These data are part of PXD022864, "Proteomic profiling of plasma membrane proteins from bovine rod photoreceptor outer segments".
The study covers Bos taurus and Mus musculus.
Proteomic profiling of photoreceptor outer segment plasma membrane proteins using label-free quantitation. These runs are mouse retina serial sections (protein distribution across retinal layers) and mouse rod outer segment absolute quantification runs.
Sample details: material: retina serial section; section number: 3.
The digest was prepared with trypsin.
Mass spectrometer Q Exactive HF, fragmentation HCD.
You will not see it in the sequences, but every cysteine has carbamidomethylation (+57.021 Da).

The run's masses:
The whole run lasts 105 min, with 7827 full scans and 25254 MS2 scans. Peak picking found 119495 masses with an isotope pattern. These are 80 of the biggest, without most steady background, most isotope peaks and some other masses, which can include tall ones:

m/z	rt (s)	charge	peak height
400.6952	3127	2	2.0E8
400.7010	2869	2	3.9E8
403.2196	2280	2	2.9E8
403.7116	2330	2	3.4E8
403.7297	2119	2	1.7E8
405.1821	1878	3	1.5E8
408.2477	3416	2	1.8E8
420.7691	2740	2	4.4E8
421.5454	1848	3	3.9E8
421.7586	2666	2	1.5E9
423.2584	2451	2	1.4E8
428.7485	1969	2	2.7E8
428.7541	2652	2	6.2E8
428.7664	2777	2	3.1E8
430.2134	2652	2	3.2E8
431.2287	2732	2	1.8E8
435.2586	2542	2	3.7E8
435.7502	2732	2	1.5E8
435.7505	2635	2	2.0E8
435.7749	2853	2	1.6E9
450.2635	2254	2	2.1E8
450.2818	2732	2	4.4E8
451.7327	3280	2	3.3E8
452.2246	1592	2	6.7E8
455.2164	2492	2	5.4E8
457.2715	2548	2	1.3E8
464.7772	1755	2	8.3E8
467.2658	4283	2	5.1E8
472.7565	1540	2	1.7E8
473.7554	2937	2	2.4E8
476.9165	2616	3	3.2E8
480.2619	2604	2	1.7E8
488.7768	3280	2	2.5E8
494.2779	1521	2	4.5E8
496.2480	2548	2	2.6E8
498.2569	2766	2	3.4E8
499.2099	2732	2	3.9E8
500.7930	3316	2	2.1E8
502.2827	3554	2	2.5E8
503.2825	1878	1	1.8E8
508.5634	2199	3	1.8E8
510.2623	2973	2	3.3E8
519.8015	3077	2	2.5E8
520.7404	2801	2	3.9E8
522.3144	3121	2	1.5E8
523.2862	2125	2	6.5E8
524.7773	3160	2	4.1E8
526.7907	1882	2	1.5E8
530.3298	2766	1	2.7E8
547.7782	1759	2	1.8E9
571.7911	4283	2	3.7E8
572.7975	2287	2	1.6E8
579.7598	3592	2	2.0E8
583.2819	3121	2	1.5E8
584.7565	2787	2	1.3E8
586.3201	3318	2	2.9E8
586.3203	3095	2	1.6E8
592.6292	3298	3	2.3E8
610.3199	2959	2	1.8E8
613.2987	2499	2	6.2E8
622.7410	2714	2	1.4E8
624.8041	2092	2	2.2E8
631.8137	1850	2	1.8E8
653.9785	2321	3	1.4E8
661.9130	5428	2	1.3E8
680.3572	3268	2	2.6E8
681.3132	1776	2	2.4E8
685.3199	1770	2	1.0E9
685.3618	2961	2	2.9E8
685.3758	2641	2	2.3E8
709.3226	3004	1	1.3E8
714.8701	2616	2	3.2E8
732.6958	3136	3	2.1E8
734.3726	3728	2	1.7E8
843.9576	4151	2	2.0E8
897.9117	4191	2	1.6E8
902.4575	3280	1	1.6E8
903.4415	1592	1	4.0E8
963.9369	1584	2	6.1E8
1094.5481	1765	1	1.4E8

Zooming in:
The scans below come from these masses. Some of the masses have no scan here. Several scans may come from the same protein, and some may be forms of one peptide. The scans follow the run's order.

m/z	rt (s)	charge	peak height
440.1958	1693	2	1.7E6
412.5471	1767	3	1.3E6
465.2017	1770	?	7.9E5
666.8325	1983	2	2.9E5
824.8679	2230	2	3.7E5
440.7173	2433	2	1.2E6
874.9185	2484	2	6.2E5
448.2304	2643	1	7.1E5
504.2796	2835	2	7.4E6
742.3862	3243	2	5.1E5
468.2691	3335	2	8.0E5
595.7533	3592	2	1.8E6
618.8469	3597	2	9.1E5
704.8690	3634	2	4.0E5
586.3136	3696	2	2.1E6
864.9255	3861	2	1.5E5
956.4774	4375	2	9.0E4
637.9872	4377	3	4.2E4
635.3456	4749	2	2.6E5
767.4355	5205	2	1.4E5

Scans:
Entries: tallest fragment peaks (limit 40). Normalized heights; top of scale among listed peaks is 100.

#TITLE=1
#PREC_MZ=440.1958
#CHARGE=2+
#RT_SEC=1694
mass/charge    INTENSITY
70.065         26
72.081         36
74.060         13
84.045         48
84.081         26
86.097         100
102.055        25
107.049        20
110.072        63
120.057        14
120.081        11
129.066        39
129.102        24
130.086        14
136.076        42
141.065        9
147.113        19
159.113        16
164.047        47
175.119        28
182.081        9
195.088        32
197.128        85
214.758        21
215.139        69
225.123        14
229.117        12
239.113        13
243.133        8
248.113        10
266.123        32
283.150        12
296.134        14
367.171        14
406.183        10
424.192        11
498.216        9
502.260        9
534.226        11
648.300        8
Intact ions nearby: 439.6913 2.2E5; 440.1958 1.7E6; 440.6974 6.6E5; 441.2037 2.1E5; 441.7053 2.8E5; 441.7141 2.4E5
What it could be: none found

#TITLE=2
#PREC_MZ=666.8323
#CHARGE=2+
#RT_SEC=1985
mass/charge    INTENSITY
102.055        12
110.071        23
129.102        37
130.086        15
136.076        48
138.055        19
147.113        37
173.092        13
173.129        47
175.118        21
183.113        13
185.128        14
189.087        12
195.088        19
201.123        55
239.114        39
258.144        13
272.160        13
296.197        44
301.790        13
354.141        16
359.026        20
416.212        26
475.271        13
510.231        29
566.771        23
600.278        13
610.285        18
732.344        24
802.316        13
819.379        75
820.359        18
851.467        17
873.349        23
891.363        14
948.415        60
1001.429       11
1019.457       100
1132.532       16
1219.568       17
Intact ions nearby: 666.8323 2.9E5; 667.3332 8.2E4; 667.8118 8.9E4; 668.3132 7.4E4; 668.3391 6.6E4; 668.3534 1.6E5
What it could be:
- LSIAESCRPGDK: confident
From: Succinate dehydrogenase [ubiquinone] flavoprotein subunit, mitochondrial (Sdha, Q8K2B3)
Ions assigned: imm. E 102.055; y1-H2O 129.102; y1-NH3 130.086; y1 147.113; a2 173.129; b2-H2O 183.113; int(IA) 185.128; b2 201.123; int(SIA) 272.160; b3-H2O 296.197; y4 416.212; y9++ 510.231; y10++ 566.771; y11++ 610.285; y6 732.344; y7 819.379; y8 948.415; y9-H2O 1001.429; y9 1019.457; y10 1132.532; y11 1219.568

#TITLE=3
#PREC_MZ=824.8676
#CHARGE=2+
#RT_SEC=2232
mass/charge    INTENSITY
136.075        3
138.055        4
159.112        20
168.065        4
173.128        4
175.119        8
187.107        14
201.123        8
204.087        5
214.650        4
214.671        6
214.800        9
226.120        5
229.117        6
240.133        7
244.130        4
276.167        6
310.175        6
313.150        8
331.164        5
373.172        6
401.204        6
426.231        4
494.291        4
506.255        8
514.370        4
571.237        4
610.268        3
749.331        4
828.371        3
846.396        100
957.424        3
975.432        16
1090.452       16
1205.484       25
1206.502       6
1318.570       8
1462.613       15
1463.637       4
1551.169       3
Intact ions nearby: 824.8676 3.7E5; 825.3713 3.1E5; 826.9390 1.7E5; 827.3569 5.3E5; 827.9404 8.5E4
What it could be:
- SVGSLDDEPGGETETR: confident
From: Elongation factor Ts, mitochondrial (Tsfm, Q9CZR8)
Ions assigned: a2 159.112; int(SL-CO) 173.128; y1 175.119; b2 187.107; int(SL) 201.123; b3-H2O 226.120; int(LD) 229.117; b3 244.130; y2 276.167; b4-H2O 313.150; b4 331.164; int(GSLD) 373.172; b5-H2O 426.231; y4 506.255; int(PGGETE) 571.237; y7 749.331; y8-H2O 828.371; y8 846.396; b10 957.424; y9 975.432; y10 1090.452; y11 1205.484; y12 1318.570; y14 1462.613

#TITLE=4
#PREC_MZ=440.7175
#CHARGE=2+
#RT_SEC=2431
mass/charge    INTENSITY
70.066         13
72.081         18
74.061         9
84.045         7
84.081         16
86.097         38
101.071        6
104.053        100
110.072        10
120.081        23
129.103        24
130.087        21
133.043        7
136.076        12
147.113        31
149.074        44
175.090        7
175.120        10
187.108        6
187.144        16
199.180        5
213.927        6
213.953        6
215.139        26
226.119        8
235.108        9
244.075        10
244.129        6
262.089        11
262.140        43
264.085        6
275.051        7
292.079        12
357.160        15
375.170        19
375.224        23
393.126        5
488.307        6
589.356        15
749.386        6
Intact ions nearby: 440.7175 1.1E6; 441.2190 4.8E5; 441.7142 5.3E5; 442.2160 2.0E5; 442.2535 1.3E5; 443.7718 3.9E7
What it could be:
- MCTLIDK: confident
From: Coatomer subunit alpha (Copa, Q8CIE6)
Ions assigned: imm. T 74.061; imm. K-NH3 84.081; imm. L/I 86.097; imm. M 104.053; y1-H2O 129.103; y1-NH3 130.087; imm. C(cam) 133.043; y1 147.113; int(TL-CO) 187.144; int(TL) 215.139; y2-H2O 244.129; y2 262.140; a2 264.085; b2 292.079; int(CTL-H2O) 357.160; int(CTL) 375.170; y3 375.224; b3 393.126; y4 488.307; y5 589.356; y6 749.386

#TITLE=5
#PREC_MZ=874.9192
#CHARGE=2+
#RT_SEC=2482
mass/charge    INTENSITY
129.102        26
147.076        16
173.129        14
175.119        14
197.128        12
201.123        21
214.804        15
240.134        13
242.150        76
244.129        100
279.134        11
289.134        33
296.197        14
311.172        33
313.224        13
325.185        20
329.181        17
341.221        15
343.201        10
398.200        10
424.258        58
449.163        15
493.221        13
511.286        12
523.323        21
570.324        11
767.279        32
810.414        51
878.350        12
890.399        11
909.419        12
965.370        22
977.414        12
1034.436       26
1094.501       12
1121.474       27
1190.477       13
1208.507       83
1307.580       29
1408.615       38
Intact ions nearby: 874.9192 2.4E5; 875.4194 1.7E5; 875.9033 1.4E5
What it could be:
- GAIVTVSSGSCCKPTPQ: confident
From: Inactive hydroxysteroid dehydrogenase-like protein 1 (Hsdl1, Q8BTX9)
Ions assigned: y1 147.076; int(VT-CO) 173.129; int(VT) 201.123; b3 242.150; y2 244.129; int(CK) 289.134; a4 313.224; b4 341.221; b5-H2O 424.258; int(CCK) 449.163; b6-H2O 523.323; y5 570.324; y7 890.399; y8 977.414; y9 1034.436; y10 1121.474; y11-H2O 1190.477; y11 1208.507; y12 1307.580; y13 1408.615

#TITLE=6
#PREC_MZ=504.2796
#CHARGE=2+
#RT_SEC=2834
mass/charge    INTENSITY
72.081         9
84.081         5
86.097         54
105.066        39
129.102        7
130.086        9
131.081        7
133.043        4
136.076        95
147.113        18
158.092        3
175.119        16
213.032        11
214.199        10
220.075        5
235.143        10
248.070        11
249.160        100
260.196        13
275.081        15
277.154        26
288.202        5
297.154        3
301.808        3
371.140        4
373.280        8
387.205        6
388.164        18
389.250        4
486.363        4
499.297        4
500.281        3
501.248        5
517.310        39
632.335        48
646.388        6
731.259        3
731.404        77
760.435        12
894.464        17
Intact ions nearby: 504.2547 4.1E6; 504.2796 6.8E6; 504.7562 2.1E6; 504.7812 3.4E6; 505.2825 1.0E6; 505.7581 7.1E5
What it could be:
- LYVDQTLR: confident
From: BBSome complex member BBS1 (Bbs1, Q3V3N7)
Ions assigned: imm. V 72.081; imm. L/I 86.097; imm. Y 136.076; y1-NH3 158.092; y1 175.119; a2 249.160; b2 277.154; y2 288.202; y3 389.250; y4-H2O 499.297; y4-NH3 500.281; y4 517.310; y5 632.335; y6 731.404; y7 894.464

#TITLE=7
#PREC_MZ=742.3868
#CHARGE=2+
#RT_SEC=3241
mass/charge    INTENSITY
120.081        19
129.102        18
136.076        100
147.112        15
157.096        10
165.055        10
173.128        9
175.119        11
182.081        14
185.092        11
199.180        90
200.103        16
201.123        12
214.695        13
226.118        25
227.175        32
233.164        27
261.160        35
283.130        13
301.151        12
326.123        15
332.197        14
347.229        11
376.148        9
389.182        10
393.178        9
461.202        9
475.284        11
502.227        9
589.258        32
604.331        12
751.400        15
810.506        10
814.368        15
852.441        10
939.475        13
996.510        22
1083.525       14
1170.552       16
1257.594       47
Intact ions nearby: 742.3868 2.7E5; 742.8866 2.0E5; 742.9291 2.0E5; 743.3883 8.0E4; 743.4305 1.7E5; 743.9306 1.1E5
What it could be:
- LLSSSGSTFEQSIK: confident
From: Meckelin (Tmem67, Q8BR76)
Ions assigned: imm. F 120.081; y1-H2O 129.102; y1 147.112; int(LS-CO) 173.128; a2 199.180; int(LS) 201.123; b2 227.175; y3 347.229; int(GSTF) 393.178; y4 475.284; y5 604.331; y6 751.400; y7 852.441; y8 939.475; y9 996.510; y10 1083.525; y11 1170.552; y12 1257.594

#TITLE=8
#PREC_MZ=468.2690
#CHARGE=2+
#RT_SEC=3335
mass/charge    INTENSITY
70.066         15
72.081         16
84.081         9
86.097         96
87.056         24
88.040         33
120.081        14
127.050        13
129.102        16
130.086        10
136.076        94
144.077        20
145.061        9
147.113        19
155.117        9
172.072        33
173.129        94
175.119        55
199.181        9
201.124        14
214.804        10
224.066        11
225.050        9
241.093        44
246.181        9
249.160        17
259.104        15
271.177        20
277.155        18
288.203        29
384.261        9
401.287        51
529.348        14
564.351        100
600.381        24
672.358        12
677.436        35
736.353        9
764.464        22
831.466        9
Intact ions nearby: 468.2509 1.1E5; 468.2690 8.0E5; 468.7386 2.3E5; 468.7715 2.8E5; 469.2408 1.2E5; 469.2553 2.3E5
What it could be:
- NGSIYILR: confident
From: BBSome complex member BBS1 (Bbs1, Q3V3N7)
Ions assigned: imm. L/I 86.097; a1 87.056; int(GS-H2O) 127.050; imm. Y 136.076; a2 144.077; int(GS) 145.061; b2 172.072; int(SI-CO) 173.129; y1 175.119; int(SI) 201.124; b3-H2O 241.093; int(IY-CO) 249.160; b3 259.104; y2-NH3 271.177; int(IY) 277.155; y2 288.203; y3-NH3 384.261; y3 401.287; y4 564.351; y5 677.436; y6 764.464

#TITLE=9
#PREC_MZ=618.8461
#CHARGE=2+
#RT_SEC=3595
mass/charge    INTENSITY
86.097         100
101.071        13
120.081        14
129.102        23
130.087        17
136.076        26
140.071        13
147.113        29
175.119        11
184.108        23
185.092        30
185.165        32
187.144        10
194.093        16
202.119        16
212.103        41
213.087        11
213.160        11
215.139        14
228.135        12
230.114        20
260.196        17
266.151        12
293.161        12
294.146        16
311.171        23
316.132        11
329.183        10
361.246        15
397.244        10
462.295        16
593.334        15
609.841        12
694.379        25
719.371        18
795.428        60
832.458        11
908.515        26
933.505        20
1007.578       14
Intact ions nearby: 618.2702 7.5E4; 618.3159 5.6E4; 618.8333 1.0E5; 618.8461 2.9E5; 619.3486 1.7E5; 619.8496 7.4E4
What it could be:
- QTVITTMTTLK: confident
From: BBSome complex member BBS1 (Bbs1, Q3V3N7)
Ions assigned: imm. L/I 86.097; a1 101.071; y1-H2O 129.102; y1-NH3 130.087; y1 147.113; int(VI-CO) 185.165; int(IT-CO) 187.144; a2 202.119; b2-H2O 212.103; b2-NH3 213.087; int(VI) 213.160; int(IT) 215.139; b2 230.114; y2 260.196; b3-H2O 311.171; b3 329.183; y3 361.246; y4 462.295; y5 593.334; precursor-H2O++ 609.841; y6 694.379; y7 795.428; y8 908.515; y9 1007.578

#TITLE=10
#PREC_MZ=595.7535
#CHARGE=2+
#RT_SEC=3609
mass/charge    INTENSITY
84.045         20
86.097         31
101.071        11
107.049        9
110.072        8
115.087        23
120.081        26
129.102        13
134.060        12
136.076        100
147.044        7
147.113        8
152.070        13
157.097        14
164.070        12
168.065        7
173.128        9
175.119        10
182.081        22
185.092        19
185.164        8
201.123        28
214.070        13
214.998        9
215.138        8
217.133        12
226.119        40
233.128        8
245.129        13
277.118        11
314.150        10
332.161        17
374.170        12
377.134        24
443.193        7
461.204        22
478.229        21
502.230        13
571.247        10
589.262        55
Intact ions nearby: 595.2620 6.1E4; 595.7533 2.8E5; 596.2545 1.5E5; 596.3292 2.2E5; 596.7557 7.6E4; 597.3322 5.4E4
What it could be:
- YSM(ox)DSLSSER: tentative
From: Eomesodermin homolog (Eomes, O54839), if the peptide is right
Ions assigned: imm. E-H2O 84.045; imm. L/I 86.097; imm. Y 136.076; y1 175.119; y3-NH3 374.170; y4-NH3 461.204; y4 478.229

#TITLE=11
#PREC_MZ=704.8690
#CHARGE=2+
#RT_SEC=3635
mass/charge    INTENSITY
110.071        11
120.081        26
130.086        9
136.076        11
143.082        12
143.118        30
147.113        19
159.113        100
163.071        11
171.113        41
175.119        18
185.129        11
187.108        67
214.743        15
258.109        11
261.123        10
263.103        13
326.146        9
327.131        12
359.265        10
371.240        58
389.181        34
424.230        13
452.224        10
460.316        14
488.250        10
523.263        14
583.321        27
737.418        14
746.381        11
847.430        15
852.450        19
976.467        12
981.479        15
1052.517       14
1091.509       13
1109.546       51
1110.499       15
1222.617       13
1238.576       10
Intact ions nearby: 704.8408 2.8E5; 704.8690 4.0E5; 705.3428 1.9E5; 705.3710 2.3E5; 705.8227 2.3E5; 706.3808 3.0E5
What it could be:
- SVLGAEDNYTLVK: confident
From: Methionine--tRNA ligase, cytoplasmic (Mars1, Q68FL6)
Ions assigned: y1-NH3 130.086; imm. Y 136.076; int(LG-CO) 143.118; y1 147.113; a2 159.113; int(LG) 171.113; b2 187.108; int(GAE) 258.109; y3 359.265; y4 460.316; y6 737.418; y7 852.450; y8 981.479; y9 1052.517; y10 1109.546; y11 1222.617

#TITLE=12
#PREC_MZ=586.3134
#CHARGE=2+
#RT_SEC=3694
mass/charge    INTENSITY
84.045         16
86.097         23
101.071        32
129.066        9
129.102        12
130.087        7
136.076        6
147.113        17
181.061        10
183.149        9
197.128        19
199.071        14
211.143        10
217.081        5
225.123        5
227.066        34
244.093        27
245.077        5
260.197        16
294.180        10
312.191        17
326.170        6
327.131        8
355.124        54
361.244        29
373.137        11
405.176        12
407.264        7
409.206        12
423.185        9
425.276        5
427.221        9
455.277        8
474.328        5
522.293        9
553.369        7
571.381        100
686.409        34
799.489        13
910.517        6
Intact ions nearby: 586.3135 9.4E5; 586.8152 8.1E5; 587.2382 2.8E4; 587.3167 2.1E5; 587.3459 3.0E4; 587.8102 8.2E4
What it could be:
- EDQIDPLTLK: confident
From: BBSome complex member BBS1 (Bbs1, Q3V3N7)
Ions assigned: imm. E-H2O 84.045; imm. L/I 86.097; imm. Q 101.071; y1-H2O 129.102; y1-NH3 130.087; y1 147.113; int(PL-CO) 183.149; int(PL) 211.143; a2 217.081; b2-H2O 227.066; int(DQ) 244.093; b2 245.077; y2 260.197; int(PLT-H2O) 294.180; int(PLT) 312.191; int(IDP) 326.170; b3-H2O 355.124; y3 361.244; b3 373.137; int(PLTL) 425.276; int(DPLT) 427.221; y8-H2O++ 455.277; y4 474.328; y5-H2O 553.369; y5 571.381; y6 686.409; y7 799.489; y8-NH3 910.517

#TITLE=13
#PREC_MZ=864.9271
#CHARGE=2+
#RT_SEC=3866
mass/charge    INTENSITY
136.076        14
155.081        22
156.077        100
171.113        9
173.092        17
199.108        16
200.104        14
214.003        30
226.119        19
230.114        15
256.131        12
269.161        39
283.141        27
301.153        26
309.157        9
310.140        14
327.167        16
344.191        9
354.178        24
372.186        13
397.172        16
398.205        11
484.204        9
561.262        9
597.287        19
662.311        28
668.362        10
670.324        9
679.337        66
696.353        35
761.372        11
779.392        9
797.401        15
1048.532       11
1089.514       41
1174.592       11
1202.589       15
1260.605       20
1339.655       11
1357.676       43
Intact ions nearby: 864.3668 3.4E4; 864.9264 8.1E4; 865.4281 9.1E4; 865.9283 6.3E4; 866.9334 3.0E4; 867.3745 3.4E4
What it could be:
- ATAGAPPDSSLVTYELH: confident
From: Dynactin subunit 2 (Dctn2, Q99KJ8)
Ions assigned: imm. Y 136.076; b2-H2O 155.081; y1 156.077; b2 173.092; int(AGA) 200.104; b3-H2O 226.119; int(TAG) 230.114; y2 269.161; b4-H2O 283.141; b4 301.153; int(PPD) 310.140; a5 344.191; b5-H2O 354.178; b5 372.186; int(PPDS) 397.172; y3 398.205; int(PPDSS) 484.204; y4 561.262; int(PPDSSL) 597.287; y5 662.311; y12-H2O++ 670.324; y12++ 679.337; y6 761.372; y9 1048.532; y11 1260.605; y12-H2O 1339.655; y12 1357.676

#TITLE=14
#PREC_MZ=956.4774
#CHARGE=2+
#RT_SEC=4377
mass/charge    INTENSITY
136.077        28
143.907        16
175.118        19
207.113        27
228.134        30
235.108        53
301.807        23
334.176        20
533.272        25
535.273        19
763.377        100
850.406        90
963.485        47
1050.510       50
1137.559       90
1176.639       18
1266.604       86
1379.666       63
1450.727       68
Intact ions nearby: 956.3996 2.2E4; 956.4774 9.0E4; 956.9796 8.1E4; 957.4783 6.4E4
What it could be:
- AYVQALESSLSPMSTTAR: confident
From: BBSome complex member BBS1 (Bbs1, Q3V3N7)
Ions assigned: imm. Y 136.077; y1 175.118; a2 207.113; int(VQ) 228.134; b2 235.108; b3 334.176; b5 533.272; y5 535.273; y7 763.377; y8 850.406; y9 963.485; y10 1050.510; y11 1137.559; y12 1266.604; y13 1379.666; y14 1450.727

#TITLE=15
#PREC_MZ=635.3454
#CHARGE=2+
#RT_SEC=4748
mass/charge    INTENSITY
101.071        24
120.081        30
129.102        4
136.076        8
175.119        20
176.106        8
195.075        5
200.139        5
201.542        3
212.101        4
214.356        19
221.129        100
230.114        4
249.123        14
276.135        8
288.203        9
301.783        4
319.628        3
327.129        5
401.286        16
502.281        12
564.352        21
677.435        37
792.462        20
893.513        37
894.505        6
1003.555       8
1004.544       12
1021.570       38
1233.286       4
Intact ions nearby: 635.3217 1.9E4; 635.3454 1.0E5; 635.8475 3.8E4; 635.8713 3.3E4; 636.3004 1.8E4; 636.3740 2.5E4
What it could be:
- TFQTDLYLLR: confident
From: BBSome complex member BBS1 (Bbs1, Q3V3N7)
Ions assigned: imm. Q 101.071; imm. F 120.081; imm. Y 136.076; y1 175.119; int(QT-H2O) 212.101; a2 221.129; int(QT) 230.114; b2 249.123; int(FQ) 276.135; y2 288.203; y3 401.286; y8-H2O++ 502.281; y4 564.352; y5 677.435; y6 792.462; y7 893.513; y8-H2O 1003.555; y8-NH3 1004.544; y8 1021.570

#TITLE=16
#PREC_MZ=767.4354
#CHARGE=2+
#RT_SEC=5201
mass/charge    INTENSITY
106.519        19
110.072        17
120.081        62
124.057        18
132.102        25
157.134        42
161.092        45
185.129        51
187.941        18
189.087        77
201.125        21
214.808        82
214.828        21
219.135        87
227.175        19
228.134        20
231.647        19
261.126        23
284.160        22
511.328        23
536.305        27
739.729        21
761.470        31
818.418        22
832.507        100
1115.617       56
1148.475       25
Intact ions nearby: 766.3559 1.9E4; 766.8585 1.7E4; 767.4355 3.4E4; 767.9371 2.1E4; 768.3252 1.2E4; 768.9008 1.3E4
What it could be:
- ALLNVIHAPDAVTSL: confident
From: BBSome complex member BBS1 (Bbs1, Q3V3N7)
Ions assigned: imm. H 110.072; y1 132.102; a2 157.134; int(TS-CO) 161.092; b2 185.129; int(TS) 189.087; y2-H2O 201.125; y2 219.135; int(LL) 227.175; int(LN) 228.134; b5 511.328; b7 761.470; b8 832.507; b11 1115.617

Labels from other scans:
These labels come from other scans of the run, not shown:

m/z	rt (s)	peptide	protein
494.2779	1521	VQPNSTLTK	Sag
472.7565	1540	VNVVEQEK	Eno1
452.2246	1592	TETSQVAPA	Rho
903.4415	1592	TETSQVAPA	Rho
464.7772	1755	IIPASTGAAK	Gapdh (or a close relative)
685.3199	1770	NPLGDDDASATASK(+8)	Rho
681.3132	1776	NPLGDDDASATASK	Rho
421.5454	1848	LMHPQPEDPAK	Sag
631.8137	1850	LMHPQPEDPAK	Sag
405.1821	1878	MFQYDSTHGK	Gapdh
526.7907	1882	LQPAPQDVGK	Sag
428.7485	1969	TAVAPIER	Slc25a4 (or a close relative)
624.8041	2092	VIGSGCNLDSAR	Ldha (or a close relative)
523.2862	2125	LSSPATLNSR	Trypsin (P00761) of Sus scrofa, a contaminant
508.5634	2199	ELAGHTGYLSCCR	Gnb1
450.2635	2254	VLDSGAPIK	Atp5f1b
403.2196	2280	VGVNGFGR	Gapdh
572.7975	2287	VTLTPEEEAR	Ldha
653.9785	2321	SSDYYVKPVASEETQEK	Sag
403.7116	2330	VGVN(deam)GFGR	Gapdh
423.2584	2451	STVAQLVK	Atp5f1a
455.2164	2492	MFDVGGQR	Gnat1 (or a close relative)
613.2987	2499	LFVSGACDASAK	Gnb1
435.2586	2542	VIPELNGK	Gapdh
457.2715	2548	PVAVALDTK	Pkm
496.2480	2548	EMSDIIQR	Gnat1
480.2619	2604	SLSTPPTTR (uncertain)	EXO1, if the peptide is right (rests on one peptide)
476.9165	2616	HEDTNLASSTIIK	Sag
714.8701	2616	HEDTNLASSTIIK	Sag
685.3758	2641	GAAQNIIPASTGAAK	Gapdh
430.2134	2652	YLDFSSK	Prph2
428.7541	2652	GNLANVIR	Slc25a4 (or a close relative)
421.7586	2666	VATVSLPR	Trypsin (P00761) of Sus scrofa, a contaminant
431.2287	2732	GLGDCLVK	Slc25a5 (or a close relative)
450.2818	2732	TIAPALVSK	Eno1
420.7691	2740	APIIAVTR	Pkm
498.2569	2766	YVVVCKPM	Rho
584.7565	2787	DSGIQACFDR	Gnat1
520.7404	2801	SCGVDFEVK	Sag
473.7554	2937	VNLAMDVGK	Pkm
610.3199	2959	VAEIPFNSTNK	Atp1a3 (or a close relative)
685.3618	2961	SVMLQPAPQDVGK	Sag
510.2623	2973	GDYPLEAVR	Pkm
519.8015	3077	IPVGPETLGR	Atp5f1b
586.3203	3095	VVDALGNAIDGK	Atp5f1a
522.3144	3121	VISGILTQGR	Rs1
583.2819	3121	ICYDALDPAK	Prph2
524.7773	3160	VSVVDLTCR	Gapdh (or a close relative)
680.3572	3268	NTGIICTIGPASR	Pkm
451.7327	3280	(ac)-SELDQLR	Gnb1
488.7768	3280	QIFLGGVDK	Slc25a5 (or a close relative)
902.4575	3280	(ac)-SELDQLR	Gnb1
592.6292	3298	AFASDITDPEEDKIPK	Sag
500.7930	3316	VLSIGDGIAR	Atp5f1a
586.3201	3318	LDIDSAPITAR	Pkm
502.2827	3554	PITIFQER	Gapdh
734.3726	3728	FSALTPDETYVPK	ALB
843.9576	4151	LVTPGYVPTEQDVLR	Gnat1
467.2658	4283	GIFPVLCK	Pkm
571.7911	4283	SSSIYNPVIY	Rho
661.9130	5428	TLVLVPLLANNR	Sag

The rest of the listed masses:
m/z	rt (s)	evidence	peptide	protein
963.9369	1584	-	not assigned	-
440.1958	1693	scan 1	not assigned	-
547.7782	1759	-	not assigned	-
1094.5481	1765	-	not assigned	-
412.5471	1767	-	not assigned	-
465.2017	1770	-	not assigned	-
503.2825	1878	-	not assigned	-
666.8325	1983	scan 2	LSIAESCRPGDK	Sdha
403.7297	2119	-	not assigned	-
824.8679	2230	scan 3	SVGSLDDEPGGETETR	Tsfm
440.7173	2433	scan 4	MCTLIDK	Copa
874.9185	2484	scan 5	GAIVTVSSGSCCKPTPQ	Hsdl1
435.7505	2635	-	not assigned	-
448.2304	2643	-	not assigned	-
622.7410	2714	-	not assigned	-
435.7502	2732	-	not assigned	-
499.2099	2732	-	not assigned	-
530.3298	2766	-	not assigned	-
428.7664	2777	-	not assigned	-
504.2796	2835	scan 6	LYVDQTLR	Bbs1
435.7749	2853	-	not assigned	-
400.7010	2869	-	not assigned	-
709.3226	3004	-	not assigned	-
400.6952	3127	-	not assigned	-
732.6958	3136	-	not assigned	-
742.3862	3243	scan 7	LLSSSGSTFEQSIK	Tmem67
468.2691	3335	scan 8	NGSIYILR	Bbs1
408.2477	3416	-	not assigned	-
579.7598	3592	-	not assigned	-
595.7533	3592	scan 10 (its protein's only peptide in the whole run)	YSM(ox)DSLSSER (uncertain)	Eomes, if the peptide is right (rests on one peptide)
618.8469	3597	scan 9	QTVITTMTTLK	Bbs1
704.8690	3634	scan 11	SVLGAEDNYTLVK	Mars1
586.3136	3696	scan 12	EDQIDPLTLK	Bbs1
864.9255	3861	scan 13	ATAGAPPDSSLVTYELH	Dctn2
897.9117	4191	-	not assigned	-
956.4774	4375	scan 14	AYVQALESSLSPMSTTAR	Bbs1
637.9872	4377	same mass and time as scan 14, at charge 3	AYVQALESSLSPMSTTAR	Bbs1
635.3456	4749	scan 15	TFQTDLYLLR	Bbs1
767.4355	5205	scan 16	ALLNVIHAPDAVTSL	Bbs1

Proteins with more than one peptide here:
- Scans 6, 8, 9, 12, 14, 15 and 16: 7 peptides of BBSome complex member BBS1 (Bbs1, Q3V3N7). These scans cover residues 144-153, 197-207, 269-276, 362-376, 433-440, 451-460 and 466-483 of its 593 residues.